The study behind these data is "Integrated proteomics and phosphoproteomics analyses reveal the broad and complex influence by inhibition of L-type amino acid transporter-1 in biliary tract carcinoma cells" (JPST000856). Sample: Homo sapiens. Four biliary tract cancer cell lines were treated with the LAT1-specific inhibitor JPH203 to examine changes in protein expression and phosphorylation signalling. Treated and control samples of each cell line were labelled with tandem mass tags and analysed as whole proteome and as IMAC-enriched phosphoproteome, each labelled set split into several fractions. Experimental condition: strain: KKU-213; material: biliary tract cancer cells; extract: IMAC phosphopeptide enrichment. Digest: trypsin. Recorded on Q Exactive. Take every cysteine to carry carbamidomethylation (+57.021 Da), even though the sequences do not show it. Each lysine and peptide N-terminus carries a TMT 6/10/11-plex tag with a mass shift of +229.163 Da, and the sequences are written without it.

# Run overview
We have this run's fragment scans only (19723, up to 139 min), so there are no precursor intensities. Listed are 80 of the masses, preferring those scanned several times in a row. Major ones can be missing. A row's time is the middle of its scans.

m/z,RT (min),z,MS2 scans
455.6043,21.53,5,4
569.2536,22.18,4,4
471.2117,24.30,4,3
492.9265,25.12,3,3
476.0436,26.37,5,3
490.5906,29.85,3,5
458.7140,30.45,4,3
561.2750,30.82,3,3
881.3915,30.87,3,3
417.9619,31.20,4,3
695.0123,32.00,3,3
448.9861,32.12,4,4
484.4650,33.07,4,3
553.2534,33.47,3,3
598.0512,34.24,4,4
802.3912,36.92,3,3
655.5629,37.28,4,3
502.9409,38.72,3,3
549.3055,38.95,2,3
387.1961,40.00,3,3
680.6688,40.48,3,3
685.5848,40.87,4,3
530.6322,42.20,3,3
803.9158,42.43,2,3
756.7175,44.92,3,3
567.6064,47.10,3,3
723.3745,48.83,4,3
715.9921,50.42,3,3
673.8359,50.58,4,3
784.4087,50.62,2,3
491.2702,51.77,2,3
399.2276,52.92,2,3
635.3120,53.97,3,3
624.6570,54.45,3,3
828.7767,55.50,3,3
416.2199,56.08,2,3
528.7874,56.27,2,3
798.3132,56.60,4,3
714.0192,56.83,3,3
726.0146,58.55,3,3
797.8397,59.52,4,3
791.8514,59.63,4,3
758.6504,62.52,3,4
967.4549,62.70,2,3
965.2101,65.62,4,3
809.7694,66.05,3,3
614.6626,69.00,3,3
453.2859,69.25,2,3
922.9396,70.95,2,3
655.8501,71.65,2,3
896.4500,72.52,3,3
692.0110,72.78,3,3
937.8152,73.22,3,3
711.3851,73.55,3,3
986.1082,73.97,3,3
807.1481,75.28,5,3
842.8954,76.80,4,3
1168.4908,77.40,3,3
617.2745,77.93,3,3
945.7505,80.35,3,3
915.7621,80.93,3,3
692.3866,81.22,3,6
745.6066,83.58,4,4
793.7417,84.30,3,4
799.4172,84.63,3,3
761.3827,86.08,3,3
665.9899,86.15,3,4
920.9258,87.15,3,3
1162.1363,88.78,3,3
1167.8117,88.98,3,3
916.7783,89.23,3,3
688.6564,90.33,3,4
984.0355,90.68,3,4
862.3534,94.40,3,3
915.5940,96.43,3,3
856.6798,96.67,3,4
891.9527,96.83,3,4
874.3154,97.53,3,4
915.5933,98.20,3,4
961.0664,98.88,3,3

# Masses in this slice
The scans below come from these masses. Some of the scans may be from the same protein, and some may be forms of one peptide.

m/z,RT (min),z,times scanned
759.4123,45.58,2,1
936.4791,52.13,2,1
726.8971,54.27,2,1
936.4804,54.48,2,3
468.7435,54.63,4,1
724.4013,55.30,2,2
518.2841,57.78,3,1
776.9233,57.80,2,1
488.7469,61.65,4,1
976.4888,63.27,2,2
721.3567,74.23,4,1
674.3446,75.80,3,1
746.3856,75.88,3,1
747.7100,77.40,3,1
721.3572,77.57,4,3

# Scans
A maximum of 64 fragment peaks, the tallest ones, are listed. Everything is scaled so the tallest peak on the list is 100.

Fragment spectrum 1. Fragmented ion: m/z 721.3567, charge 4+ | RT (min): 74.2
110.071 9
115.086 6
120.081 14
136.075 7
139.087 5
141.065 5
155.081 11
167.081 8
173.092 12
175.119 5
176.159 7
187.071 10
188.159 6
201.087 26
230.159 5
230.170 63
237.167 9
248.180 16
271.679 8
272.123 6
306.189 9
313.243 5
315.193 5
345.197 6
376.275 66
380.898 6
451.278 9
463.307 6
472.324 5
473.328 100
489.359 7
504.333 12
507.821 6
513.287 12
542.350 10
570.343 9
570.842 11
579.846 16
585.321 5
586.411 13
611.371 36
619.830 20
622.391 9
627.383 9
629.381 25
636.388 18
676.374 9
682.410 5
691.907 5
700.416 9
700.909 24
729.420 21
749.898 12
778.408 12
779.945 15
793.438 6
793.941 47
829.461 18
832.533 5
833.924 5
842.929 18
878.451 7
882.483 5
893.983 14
Interpreted peaks: y_1 +K at 376.275, y_2 +P at 473.328, y_2²⁺ at 237.167, b_4 at 832.533, b_7²⁺ +S(+79.97)LG at 585.321, b_10²⁺ +SLE at 749.898, b_11²⁺ +G at 778.408, b_12²⁺ +E at 842.929, b_13²⁺ +A at 878.451, y_3-H3PO4 at 542.350, y_3-H3PO4²⁺ at 271.679, y_4-H3PO4 at 629.381, y_4-H3PO4²⁺ at 315.193, y_5-H3PO4 at 700.416, y_6-H3PO4 at 829.461, b_5-H3PO4²⁺ at 451.278, b_6-H3PO4²⁺ at 507.821, b_8-H3PO4²⁺ at 579.846, b_8-H2O²⁺ at 619.830, b_9-H3PO4²⁺ at 636.388, b_9-H2O²⁺ at 676.374, b_10-H3PO4²⁺ at 700.909, b_11-H3PO4²⁺ at 729.420, b_12-H3PO4²⁺ at 793.941, b_12-H2O²⁺ at 833.924, b_14-H3PO4²⁺ at 893.983, EA-CO internal at 173.092, EG internal at 187.071, EA internal at 201.087, AEA internal at 272.123, cleaved tag at 230.170
Candidate: SSKAS(+79.97)LGSLEGEAEAEASS(+79.97)PK
Estimated confidence: favoured
Alternative assignments: S(+79.97)SKASLGSLEGEAEAEASS(+79.97)PK (outside chance); SS(+79.97)KASLGSLEGEAEAEASS(+79.97)PK (outside chance)
Protein: Neuroblast differentiation-associated protein AHNAK (AHNAK, Q09666)

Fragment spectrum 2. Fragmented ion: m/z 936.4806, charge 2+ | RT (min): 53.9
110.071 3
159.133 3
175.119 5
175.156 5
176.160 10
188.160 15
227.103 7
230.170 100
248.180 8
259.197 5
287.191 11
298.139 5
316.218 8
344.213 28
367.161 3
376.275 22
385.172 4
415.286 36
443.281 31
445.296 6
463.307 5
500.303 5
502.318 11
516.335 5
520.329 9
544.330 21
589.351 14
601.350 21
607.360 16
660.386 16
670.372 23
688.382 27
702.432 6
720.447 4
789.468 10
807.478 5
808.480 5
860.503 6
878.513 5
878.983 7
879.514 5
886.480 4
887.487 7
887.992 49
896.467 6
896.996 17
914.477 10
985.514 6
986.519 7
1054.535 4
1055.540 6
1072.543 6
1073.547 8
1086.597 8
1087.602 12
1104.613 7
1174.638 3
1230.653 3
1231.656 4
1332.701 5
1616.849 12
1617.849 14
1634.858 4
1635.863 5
Interpreted peaks: y_1 +K at 376.275, y_2 +S at 463.307, y_3 +G at 520.329, y_4 +S at 607.360, y_5 +I at 720.447, b_1 +G at 287.191, b_2 +G at 344.213, b_3 +V at 443.281, b_4 +T at 544.330, b_5 +G at 601.350, b_6 +S at 688.382, b_8 +PE at 914.477, b_9 +A at 985.514, y_2-H2O at 445.296, y_3-H2O at 502.318, y_4-H2O at 589.351, y_5-H2O at 702.432, y_6-H3PO4 at 789.468, y_7-H3PO4 at 860.503, y_9-H3PO4 at 1086.597, y_11-H3PO4 at 1230.653, b_6-H2O at 670.372, b_8-H2O at 896.467, b_10-H3PO4 at 1054.535, a_1 at 259.197, a_2 at 316.218, a_3 at 415.286, a_4 at 516.335, a_6 at 660.386, a_8 at 886.480, prec-H3PO4²⁺ at 887.487, PE internal at 227.103, PEA internal at 298.139, SPEA internal at 385.172, cleaved tag at 230.170, b_9 iso1 at 986.519, y_11-H3PO4 iso1 at 1231.656
Candidate: GGVTGSPEAS(+79.97)ISGSK
Estimated confidence: favoured
Alternative assignments: GGVTGSPEASIS(+79.97)GSK (outside chance)
Protein: Neuroblast differentiation-associated protein AHNAK (AHNAK, Q09666)

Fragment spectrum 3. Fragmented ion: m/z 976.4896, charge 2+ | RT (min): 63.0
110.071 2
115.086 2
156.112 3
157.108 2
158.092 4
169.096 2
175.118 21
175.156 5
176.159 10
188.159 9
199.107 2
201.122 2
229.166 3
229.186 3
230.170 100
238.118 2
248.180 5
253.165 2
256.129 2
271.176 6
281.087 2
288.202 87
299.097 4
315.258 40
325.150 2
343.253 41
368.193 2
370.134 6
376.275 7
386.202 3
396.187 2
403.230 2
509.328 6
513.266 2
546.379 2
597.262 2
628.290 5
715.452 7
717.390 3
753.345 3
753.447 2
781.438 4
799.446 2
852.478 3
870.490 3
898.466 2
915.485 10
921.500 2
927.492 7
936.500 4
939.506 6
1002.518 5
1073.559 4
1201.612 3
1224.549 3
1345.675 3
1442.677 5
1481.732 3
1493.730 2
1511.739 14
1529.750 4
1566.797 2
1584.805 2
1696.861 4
Interpreted peaks: y_1 +R at 175.118, y_2 +I at 288.202, y_3 +D at 403.230, y_7 at 717.390, y_9 +PT at 915.485, y_10 +S at 1002.518, y_11 +A at 1073.559, y_13 +GA at 1201.612, y_15 +GS at 1345.675, b_1 +L at 343.253, y_1-H2O at 157.108, y_1-NH3 at 158.092, y_2-NH3 at 271.176, y_3-NH3 at 386.202, y_9-NH3 at 898.466, y_17-H3PO4 at 1511.739, b_3-H3PO4 at 509.328, b_7-H3PO4 at 781.438, b_8-H3PO4 at 852.478, b_9-H3PO4 at 939.506, b_16-H3PO4 at 1566.797, a_1 at 315.258, prec-H3PO4²⁺ at 927.492, PT internal at 199.107, ASP-H2O internal at 238.118, ASP internal at 256.129, PTGSAV internal at 513.266, cleaved tag at 230.170
Candidate: LPS(+79.97)GSGAASPTGSAVDIR
Estimated confidence: probable
Alternative assignments: none
Protein: Neuroblast differentiation-associated protein AHNAK (AHNAK, Q09666)

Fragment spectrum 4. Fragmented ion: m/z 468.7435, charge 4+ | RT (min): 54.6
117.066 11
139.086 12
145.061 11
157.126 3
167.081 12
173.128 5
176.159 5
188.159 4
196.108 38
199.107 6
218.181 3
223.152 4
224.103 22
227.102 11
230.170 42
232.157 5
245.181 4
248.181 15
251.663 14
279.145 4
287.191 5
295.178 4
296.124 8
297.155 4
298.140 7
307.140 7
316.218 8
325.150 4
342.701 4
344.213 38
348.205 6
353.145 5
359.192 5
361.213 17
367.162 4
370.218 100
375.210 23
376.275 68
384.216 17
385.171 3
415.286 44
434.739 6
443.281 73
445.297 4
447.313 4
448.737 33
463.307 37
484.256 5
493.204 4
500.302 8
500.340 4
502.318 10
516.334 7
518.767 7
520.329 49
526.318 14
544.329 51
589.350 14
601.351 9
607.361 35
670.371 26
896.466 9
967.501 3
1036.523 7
Interpreted peaks: y_1 +K at 376.275, y_2 +S at 463.307, y_2²⁺ at 232.157, y_3 +G at 520.329, y_4 +S at 607.361, b_1 +G at 287.191, b_2 +G at 344.213, b_3 +V at 443.281, b_4 +T at 544.329, b_5 +G at 601.351, y_2-H2O at 445.297, y_2-H2O²⁺ at 223.152, y_3-H2O at 502.318, y_3-H2O²⁺ at 251.663, y_4-H2O at 589.350, y_4-H2O²⁺ at 295.178, b_4-H2O at 526.318, b_6-H3PO4 at 670.371, b_8-H3PO4 at 896.466, b_9-H3PO4 at 967.501, a_2 at 316.218, a_3 at 415.286, a_4 at 516.334, SG-CO internal at 117.066, SG internal at 145.061, PE-CO internal at 199.107, PE internal at 227.102, PEA internal at 298.140, ASIS internal at 359.192, PEAS internal at 385.171, cleaved tag at 230.170
Candidate: GGVTGS(+79.97)PEASISGSK
Estimated confidence: secure
Alternative assignments: none
Protein: Neuroblast differentiation-associated protein AHNAK (AHNAK, Q09666)

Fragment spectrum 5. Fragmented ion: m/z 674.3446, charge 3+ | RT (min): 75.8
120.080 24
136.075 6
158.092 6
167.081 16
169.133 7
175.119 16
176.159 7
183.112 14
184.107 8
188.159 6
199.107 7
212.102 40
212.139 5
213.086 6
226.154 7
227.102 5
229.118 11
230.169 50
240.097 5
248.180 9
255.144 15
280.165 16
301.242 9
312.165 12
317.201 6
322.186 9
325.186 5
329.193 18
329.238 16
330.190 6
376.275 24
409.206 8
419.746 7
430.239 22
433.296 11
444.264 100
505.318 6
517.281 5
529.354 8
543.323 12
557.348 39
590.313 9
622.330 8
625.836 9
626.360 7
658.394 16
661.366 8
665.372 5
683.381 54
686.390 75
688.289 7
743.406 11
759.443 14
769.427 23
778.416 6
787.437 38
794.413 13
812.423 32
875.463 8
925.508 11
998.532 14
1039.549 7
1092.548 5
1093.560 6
Interpreted peaks: y_1 +R at 175.119, y_3 +GP at 329.193, y_4 +T at 430.239, y_5 +L at 543.323, b_1 +V at 329.238, b_2 +D at 444.264, b_3 +I at 557.348, b_4 +E at 686.390, b_5 +T at 787.437, b_7 +PN at 998.532, y_1-NH3 at 158.092, y_2-NH3 at 255.144, y_3-NH3 at 312.165, y_6-H3PO4 at 626.360, y_7-H3PO4 at 683.381, y_8-H3PO4 at 812.423, y_9-H3PO4 at 925.508, y_10-H3PO4 at 1039.549, b_5-H2O at 769.427, a_1 at 301.242, a_3 at 529.354, a_4 at 658.394, a_5 at 759.443, PN-CO internal at 184.107, TP internal at 199.107, PN internal at 212.102, DI internal at 229.118, PNL internal at 325.186, cleaved tag at 230.169
Candidate: VDIETPNLEGT(+79.97)LTGPR
Estimated confidence: secure
Alternative assignments: none
Protein: Neuroblast differentiation-associated protein AHNAK (AHNAK, Q09666)

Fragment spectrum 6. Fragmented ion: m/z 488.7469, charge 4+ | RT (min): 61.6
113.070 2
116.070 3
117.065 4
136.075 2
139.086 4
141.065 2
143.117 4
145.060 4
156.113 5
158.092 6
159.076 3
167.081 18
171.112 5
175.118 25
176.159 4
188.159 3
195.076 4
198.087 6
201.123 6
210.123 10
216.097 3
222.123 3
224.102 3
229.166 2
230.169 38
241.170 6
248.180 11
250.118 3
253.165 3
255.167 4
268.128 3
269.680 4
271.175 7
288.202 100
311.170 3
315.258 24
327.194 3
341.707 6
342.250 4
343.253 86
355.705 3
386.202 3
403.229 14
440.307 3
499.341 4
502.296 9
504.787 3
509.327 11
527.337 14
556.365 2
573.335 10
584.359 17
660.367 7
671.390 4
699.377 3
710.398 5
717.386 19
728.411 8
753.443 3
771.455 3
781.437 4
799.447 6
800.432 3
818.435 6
Same neutral mass as scan 3, in a different charge state. A modification may sit on another residue here, which would move the fragments between the two sites. Shared peaks include that scan's b_1, y_1, y_2, y_3 and y_7.
Interpreted peaks: y_1 +R at 175.118, y_2 +I at 288.202, y_3 +D at 403.229, y_4 +V at 502.296, y_5 +A at 573.335, y_6 +S at 660.367, y_7 +G at 717.386, y_8 +T at 818.435, b_1 +L at 343.253, b_2 +P at 440.307, b_3 +S at 527.337, b_4 +G at 584.359, b_5 +S at 671.390, b_6 +G at 728.411, b_7 +A at 799.447, y_1-NH3 at 158.092, y_2-NH3 at 271.175, y_3-NH3 at 386.202, y_7-H2O at 699.377, b_3-H2O at 509.327, b_6-H2O at 710.398, b_7-H2O at 781.437, a_1 at 315.258, a_3 at 499.341, a_4 at 556.365, a_7 at 771.455, SG-CO internal at 117.065, TG-H2O internal at 141.065, AV-CO internal at 143.117, SG internal at 145.060, TG internal at 159.076, AV internal at 171.112, SGA-H2O internal at 198.087, SGA internal at 216.097, cleaved tag at 230.169
Candidate: LPSGSGAAS(+79.97)PTGSAVDIR
Estimated confidence: secure
Alternative assignments: none
Protein: Neuroblast differentiation-associated protein AHNAK (AHNAK, Q09666)

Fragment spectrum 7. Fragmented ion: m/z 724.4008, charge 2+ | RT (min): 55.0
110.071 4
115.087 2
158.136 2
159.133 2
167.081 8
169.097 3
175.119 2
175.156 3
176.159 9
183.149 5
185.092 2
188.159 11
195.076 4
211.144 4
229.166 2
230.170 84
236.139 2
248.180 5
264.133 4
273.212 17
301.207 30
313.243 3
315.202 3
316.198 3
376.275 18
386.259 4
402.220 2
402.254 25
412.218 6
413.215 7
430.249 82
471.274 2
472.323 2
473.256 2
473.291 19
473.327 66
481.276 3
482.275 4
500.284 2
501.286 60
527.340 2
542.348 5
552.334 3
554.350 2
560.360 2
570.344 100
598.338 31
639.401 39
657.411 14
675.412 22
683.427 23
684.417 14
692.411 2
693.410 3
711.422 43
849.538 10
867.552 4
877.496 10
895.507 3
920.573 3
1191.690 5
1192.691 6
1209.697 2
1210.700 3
Interpreted peaks: y_1 +K at 376.275, y_2 +P at 473.327, b_1 +A at 301.207, b_2 +E at 430.249, b_3 +A at 501.286, b_4 +P at 598.338, b_5 +L at 711.422, y_3-H3PO4 at 542.348, y_4-H3PO4 at 639.401, y_6-H3PO4 at 849.538, y_7-H3PO4 at 920.573, b_5-H2O at 693.410, b_7-H3PO4 at 877.496, a_1 at 273.212, a_2 at 402.254, a_3 at 473.291, a_4 at 570.344, a_5 at 683.427, prec-H3PO4²⁺ at 675.412, AP internal at 169.097, PL-CO internal at 183.149, PL internal at 211.144, cleaved tag at 230.170
Candidate: AEAPLPS(+79.97)PK
Estimated confidence: secure
Alternative assignments: none
Protein: Neuroblast differentiation-associated protein AHNAK (AHNAK, Q09666)

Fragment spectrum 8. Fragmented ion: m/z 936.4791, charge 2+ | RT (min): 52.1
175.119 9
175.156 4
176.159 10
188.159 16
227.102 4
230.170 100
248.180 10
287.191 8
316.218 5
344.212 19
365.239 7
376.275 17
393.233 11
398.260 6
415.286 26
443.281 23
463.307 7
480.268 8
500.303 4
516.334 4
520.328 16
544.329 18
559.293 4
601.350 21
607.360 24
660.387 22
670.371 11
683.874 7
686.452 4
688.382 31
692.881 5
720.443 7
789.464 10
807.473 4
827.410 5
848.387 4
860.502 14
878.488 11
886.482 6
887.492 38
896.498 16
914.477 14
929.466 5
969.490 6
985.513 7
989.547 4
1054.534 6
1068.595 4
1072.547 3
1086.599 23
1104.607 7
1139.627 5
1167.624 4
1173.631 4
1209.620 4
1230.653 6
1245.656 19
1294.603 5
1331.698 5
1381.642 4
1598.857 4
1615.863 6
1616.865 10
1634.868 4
The same neutral mass as scan 4, in a different charge state, but 2 min earlier. A modification may sit on another residue here, which would move the fragments between the two sites. Recurring here: that scan's b_2, b_3, b_4, b_5, y_1, y_2, y_3 and y_4.
Interpreted peaks: y_1 +K at 376.275, y_2 +S at 463.307, y_3 +G at 520.328, y_4 +S at 607.360, y_5 +I at 720.443, b_1 +G at 287.191, b_2 +G at 344.212, b_3 +V at 443.281, b_4 +T at 544.329, b_5 +G at 601.350, b_6 +S at 688.382, b_8 +PE at 914.477, b_9 +A at 985.513, y_6-H3PO4 at 789.464, y_7-H3PO4 at 860.502, y_8-H3PO4 at 989.547, y_9-H3PO4 at 1086.599, y_10-H3PO4 at 1173.631, y_11-H3PO4 at 1230.653, y_12-H3PO4 at 1331.698, b_6-H2O at 670.371, b_10-H3PO4 at 1054.534, b_11-H3PO4 at 1167.624, a_2 at 316.218, a_3 at 415.286, a_4 at 516.334, a_6 at 660.387, a_8 at 886.482, prec-H3PO4²⁺ at 887.492, PE internal at 227.102, cleaved tag at 230.170
Candidate: GGVTGSPEAS(+79.97)ISGSK
Estimated confidence: secure
Alternative assignments: none
Protein: Neuroblast differentiation-associated protein AHNAK (AHNAK, Q09666)

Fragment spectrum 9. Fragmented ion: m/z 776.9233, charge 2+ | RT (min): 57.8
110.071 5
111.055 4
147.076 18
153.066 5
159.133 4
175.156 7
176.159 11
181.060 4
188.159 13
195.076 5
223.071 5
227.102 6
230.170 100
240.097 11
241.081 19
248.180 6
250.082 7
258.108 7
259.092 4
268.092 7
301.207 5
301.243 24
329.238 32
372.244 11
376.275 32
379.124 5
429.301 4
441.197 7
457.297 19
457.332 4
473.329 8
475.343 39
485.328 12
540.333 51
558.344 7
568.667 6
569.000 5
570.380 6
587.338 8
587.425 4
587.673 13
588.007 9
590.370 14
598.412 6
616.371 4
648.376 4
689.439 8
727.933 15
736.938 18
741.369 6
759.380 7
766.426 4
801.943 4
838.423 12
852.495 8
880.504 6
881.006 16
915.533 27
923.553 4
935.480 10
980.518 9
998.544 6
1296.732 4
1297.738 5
Interpreted peaks: y_1 +K at 376.275, y_2 +V at 475.343, y_3 +D at 590.370, y_4 +V at 689.439, y_6 +PE at 915.533, b_1 +V at 329.238, b_2 +Q at 457.297, y_2-H2O at 457.332, b_3-H3PO4 at 540.333, b_5-H3PO4 at 766.426, b_7-H3PO4 at 980.518, a_1 at 301.243, a_2 at 429.301, prec-H3PO4²⁺ at 727.933, PEVD internal at 441.197, cleaved tag at 230.170
Candidate: VQT(+79.97)PEVDVK
Estimated confidence: secure
Alternative assignments: none
Protein: Neuroblast differentiation-associated protein AHNAK (AHNAK, Q09666)

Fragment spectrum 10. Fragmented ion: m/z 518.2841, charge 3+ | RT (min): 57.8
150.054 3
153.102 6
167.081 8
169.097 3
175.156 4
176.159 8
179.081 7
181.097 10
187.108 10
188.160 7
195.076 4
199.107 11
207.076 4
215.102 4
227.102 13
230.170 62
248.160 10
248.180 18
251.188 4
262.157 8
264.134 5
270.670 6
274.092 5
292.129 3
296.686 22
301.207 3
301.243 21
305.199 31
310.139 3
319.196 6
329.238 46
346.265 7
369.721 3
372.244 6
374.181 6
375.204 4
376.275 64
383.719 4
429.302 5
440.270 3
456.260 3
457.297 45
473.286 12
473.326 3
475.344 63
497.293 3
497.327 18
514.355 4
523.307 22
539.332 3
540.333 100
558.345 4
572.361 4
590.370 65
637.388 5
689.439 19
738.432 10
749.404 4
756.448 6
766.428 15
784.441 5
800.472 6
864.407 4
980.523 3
Same neutral mass as scan 9, in a different charge state and at about the same time. Shared peaks include that scan's b_1, b_2, y_1, y_2, y_3 and y_4.
Interpreted peaks: y_1 +K at 376.275, y_2 +V at 475.344, y_3 +D at 590.370, y_4 +V at 689.439, b_1 +V at 329.238, b_2 +Q at 457.297, b_5 +T(+79.97)PE at 864.407, y_3-H2O at 572.361, y_5-H2O at 800.472, b_2-NH3 at 440.270, b_3-H3PO4 at 540.333, b_4-H3PO4 at 637.388, b_5-H3PO4 at 766.428, b_7-H3PO4 at 980.523, a_1 at 301.243, a_2 at 429.302, VD-CO internal at 187.108, PE-CO internal at 199.107, VD internal at 215.102, PE internal at 227.102, cleaved tag at 230.170
Candidate: VQT(+79.97)PEVDVK
Estimated confidence: secure
Alternative assignments: none
Protein: Neuroblast differentiation-associated protein AHNAK (AHNAK, Q09666)

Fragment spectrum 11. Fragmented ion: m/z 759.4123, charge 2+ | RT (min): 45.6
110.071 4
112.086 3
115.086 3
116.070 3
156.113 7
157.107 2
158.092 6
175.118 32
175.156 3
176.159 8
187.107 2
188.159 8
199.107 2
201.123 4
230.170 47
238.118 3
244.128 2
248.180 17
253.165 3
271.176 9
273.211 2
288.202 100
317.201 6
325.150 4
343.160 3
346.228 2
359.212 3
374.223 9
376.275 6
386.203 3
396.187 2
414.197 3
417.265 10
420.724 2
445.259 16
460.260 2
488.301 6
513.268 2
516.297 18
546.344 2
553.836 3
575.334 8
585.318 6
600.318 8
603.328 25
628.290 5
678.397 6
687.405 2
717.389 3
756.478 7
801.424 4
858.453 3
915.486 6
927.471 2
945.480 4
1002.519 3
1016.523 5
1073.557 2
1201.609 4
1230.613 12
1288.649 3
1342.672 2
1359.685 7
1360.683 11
Relative to scan 6, the neutral mass is about 434.15 Da lighter. Recurring here: that scan's y_1, y_2 and y_7.
Interpreted peaks: y_1 +R at 175.118, y_2 +I at 288.202, y_7 at 717.389, y_9 +PT at 915.486, y_10 +S at 1002.519, y_11 +A at 1073.557, y_13 +GA at 1201.609, b_1 +S at 317.201, b_2 +G at 374.223, b_3 +A at 445.259, b_4 +A at 516.297, b_5 +S at 603.328, b_7 +PT at 801.424, b_8 +G at 858.453, b_9 +S at 945.480, b_10 +A at 1016.523, b_12 +VD at 1230.613, y_1-H2O at 157.107, y_1-NH3 at 158.092, y_2-NH3 at 271.176, y_3-NH3 at 386.203, b_5-H2O at 585.318, b_9-H2O at 927.471, a_2 at 346.228, a_3 at 417.265, a_4 at 488.301, a_5 at 575.334, PT internal at 199.107, SPTG internal at 343.160, PTGSA internal at 414.197, PTGSAV internal at 513.268, imm R-NH3 at 112.086, cleaved tag at 230.170
Candidate: SGAASPTGSAVDIR
Estimated confidence: secure
Alternative assignments: none
Protein: Neuroblast differentiation-associated protein AHNAK (AHNAK, Q09666)

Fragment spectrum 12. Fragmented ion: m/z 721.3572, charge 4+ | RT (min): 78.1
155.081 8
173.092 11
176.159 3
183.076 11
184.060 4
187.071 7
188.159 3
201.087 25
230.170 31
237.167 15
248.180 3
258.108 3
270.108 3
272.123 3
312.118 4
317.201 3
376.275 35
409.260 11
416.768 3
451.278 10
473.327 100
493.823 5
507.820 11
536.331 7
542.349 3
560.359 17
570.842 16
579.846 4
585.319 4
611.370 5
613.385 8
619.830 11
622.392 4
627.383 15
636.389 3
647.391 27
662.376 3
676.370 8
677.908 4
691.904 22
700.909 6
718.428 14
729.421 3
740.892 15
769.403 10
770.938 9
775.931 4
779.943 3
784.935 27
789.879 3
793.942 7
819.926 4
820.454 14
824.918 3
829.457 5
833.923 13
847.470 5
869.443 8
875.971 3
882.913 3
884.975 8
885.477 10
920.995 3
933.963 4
Interpreted peaks: y_1 +K at 376.275, y_2 +P at 473.327, y_2²⁺ at 237.167, y_3 +S at 560.359, y_4 +S at 647.391, y_5 +A at 718.428, y_6 +E at 847.470, b_1 +S at 317.201, b_4²⁺ +SKA at 416.768, b_7²⁺ +S(+79.97)LG at 585.319, b_10²⁺ +S(+79.97)LE at 789.879, b_12²⁺ +GE at 882.913, y_3-H2O at 542.349, y_6-H2O at 829.457, b_5-H3PO4²⁺ at 451.278, b_6-H3PO4²⁺ at 507.820, b_7-H3PO4²⁺ at 536.331, b_8-H3PO4²⁺ at 619.830, b_9-H3PO4²⁺ at 676.370, b_10-H3PO4²⁺ at 740.892, b_11-H3PO4²⁺ at 769.403, b_12-H3PO4²⁺ at 833.923, b_13-H3PO4²⁺ at 869.443, b_14-H3PO4²⁺ at 933.963, EA-CO internal at 173.092, EA-H2O internal at 183.076, EG internal at 187.071, EA internal at 201.087, GEA internal at 258.108, AEA internal at 272.123, cleaved tag at 230.170
Candidate: SSKAS(+79.97)LGS(+79.97)LEGEAEAEASSPK
Estimated confidence: favoured
Alternative assignments: SS(+79.97)KASLGS(+79.97)LEGEAEAEASSPK (outside chance)
Protein: Neuroblast differentiation-associated protein AHNAK (AHNAK, Q09666)

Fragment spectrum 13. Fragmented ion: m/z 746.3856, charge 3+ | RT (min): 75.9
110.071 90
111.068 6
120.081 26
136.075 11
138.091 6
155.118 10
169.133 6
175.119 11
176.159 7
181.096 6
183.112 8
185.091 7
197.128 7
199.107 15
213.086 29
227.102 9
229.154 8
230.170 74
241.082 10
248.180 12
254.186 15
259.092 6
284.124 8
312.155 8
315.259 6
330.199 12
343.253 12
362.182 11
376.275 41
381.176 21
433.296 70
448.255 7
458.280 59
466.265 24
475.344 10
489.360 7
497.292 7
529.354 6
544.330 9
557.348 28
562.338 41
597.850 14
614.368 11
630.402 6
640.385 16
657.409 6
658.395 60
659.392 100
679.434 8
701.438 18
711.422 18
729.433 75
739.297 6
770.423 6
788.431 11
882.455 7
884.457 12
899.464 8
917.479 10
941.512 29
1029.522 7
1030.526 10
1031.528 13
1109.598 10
Interpreted peaks: y_1 +K at 376.275, y_2 +G at 433.296, y_3 +E at 562.338, y_4 +P at 659.392, y_4²⁺ at 330.199, y_5 +E at 788.431, y_6 +E at 917.479, b_1 +I at 343.253, b_2 +D at 458.280, b_3 +V at 557.348, b_4 +T at 658.395, b_5 +A at 729.433, b_7 +PD at 941.512, y_3-H2O at 544.330, y_5-H2O at 770.423, y_6-H2O at 899.464, b_4-H2O at 640.385, b_5-H2O at 711.422, b_9-H3PO4 at 1109.598, a_1 at 315.259, a_3 at 529.354, a_4 at 630.402, a_5 at 701.438, PD-CO internal at 185.091, EP-CO internal at 199.107, PD internal at 213.086, EP internal at 227.102, EE-H2O internal at 241.082, EE internal at 259.092, APD internal at 284.124, PDV internal at 312.155, cleaved tag at 230.170
Candidate: IDVTAPDVS(+79.97)IEEPEGK
Estimated confidence: secure
Alternative assignments: none
Protein: Neuroblast differentiation-associated protein AHNAK (AHNAK, Q09666)

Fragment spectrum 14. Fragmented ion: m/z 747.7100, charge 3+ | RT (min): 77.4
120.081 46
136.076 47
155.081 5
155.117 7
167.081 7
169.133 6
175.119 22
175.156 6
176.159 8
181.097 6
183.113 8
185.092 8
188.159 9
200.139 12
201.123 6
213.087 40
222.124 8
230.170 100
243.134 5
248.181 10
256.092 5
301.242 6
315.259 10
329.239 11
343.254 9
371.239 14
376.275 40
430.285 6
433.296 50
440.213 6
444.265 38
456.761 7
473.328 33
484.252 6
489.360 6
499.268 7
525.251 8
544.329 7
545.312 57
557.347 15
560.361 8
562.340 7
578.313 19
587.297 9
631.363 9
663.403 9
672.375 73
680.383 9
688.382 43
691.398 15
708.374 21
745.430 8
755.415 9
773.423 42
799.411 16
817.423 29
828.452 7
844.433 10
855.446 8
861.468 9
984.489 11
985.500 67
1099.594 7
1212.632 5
Interpreted peaks: y_1 +K at 376.275, y_2 +G at 433.296, y_3 +E at 562.340, b_1 +V at 329.239, b_2 +D at 444.265, b_3 +I at 557.347, b_4 +D at 672.375, b_5 +T at 773.423, b_7 +PD at 985.500, b_9 +IN at 1212.632, y_3-H2O at 544.329, y_3-NH3 at 545.312, y_4-H3PO4 at 631.363, y_5-H3PO4 at 688.382, y_6-H3PO4 at 817.423, b_5-H2O at 755.415, a_1 at 301.242, a_5 at 745.430, PD-CO internal at 185.092, PD internal at 213.087, IE internal at 243.134, PDIN internal at 440.213, cleaved tag at 230.170
Candidate: VDIDTPDINIEGS(+79.97)EGK picked at isotope +1
Estimated confidence: secure
Alternative assignments: none
Protein: Neuroblast differentiation-associated protein AHNAK (AHNAK, Q09666)

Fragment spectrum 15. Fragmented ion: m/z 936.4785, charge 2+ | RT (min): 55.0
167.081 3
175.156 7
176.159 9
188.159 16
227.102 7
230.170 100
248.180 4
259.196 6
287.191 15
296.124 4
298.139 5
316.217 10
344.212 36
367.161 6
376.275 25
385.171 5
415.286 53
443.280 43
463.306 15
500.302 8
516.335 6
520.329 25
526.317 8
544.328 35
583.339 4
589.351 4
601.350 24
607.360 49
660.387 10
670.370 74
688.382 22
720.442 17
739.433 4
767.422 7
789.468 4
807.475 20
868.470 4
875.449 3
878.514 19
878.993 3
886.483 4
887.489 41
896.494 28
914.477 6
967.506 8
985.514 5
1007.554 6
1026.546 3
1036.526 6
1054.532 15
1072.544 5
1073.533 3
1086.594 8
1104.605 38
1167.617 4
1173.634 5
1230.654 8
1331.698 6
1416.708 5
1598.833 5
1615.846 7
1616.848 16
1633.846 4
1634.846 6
The same precursor as scan 8, but 3 min later. A modification may sit on another residue here, which would move the fragments between the two sites. Shared peaks include scan 8's b_3, b_4, b_5, y_1, y_2, y_3, y_4 and y_5.
Interpreted peaks: y_1 +K at 376.275, y_2 +S at 463.306, y_3 +G at 520.329, y_4 +S at 607.360, y_5 +I at 720.442, y_6 +S at 807.475, y_7 +A at 878.514, y_8 +E at 1007.554, y_9 +P at 1104.605, b_1 +G at 287.191, b_2 +G at 344.212, b_3 +V at 443.280, b_4 +T at 544.328, b_5 +G at 601.350, y_4-H2O at 589.351, y_6-H2O at 789.468, y_9-H2O at 1086.594, y_10-H3PO4 at 1173.634, y_11-H3PO4 at 1230.654, y_12-H3PO4 at 1331.698, b_4-H2O at 526.317, b_5-H2O at 583.339, b_6-H3PO4 at 670.370, b_7-H3PO4 at 767.422, b_9-H3PO4 at 967.506, b_10-H3PO4 at 1054.532, b_11-H3PO4 at 1167.617, a_1 at 259.196, a_2 at 316.217, a_3 at 415.286, a_4 at 516.335, prec-H3PO4²⁺ at 887.489, PE internal at 227.102, PEA internal at 298.139, PEAS internal at 385.171, cleaved tag at 230.170
Candidate: GGVTGS(+79.97)PEASISGSK
Estimated confidence: secure
Alternative assignments: none
Protein: Neuroblast differentiation-associated protein AHNAK (AHNAK, Q09666)

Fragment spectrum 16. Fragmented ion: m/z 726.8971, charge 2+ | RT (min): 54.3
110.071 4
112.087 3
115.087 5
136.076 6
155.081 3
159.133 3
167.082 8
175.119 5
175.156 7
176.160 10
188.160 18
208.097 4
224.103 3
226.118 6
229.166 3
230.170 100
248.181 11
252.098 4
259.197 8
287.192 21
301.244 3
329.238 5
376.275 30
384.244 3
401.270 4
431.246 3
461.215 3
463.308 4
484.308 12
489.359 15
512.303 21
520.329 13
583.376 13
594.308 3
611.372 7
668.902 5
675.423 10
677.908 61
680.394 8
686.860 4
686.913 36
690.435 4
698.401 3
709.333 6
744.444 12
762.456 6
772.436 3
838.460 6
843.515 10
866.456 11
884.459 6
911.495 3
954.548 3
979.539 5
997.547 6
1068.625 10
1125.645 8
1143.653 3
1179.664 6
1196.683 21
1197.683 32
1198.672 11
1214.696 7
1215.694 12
Interpreted peaks: y_1 +K at 376.275, y_2 +L at 489.359, y_4 +GE at 675.423, b_1 +G at 287.192, b_2 +P at 384.244, b_3 +Q at 512.303, b_4 +V at 611.372, y_5-H3PO4 at 744.444, y_6-H3PO4 at 843.515, y_8-H3PO4 at 1068.625, b_5-H3PO4 at 680.394, b_7-H3PO4 at 866.456, b_8-H3PO4 at 979.539, a_1 at 259.197, a_3 at 484.308, a_4 at 583.376, prec-H3PO4²⁺ at 677.908, cleaved tag at 230.170
Candidate: GPQVS(+79.97)GELK
Estimated confidence: secure
Alternative assignments: none
Protein: Neuroblast differentiation-associated protein AHNAK (AHNAK, Q09666)

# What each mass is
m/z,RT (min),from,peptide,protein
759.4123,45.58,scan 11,SGAASPTGSAVDIR,AHNAK
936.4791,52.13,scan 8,GGVTGSPEAS(+79.97)ISGSK,AHNAK
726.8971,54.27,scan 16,GPQVS(+79.97)GELK,AHNAK
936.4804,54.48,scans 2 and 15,GGVTGS(+79.97)PEASISGSK,AHNAK
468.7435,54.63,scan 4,GGVTGS(+79.97)PEASISGSK,AHNAK
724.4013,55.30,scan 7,AEAPLPS(+79.97)PK,AHNAK
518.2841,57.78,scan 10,VQT(+79.97)PEVDVK,AHNAK
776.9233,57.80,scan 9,VQT(+79.97)PEVDVK,AHNAK
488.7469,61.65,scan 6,LPSGSGAAS(+79.97)PTGSAVDIR,AHNAK
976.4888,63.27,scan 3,LPS(+79.97)GSGAASPTGSAVDIR,AHNAK
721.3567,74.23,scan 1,SSKAS(+79.97)LGSLEGEAEAEASS(+79.97)PK (site uncertain),AHNAK
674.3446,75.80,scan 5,VDIETPNLEGT(+79.97)LTGPR,AHNAK
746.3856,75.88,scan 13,IDVTAPDVS(+79.97)IEEPEGK,AHNAK
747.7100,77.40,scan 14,VDIDTPDINIEGS(+79.97)EGK picked at isotope +1,AHNAK
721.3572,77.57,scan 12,SSKAS(+79.97)LGS(+79.97)LEGEAEAEASSPK (site uncertain),AHNAK

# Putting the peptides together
- Scans 1, 2, 3, 4, 5, 6, 7, 8, 9, 10, 11, 12, 13, 14, 15 and 16: 10 peptides of Neuroblast differentiation-associated protein AHNAK (AHNAK, Q09666). These scans cover residues 208-225, 541-556, 785-800, 3364-3372, 3712-3727, 5104-5112, 5426-5434, 5726-5740 and 5745-5765 of its 5890 residues.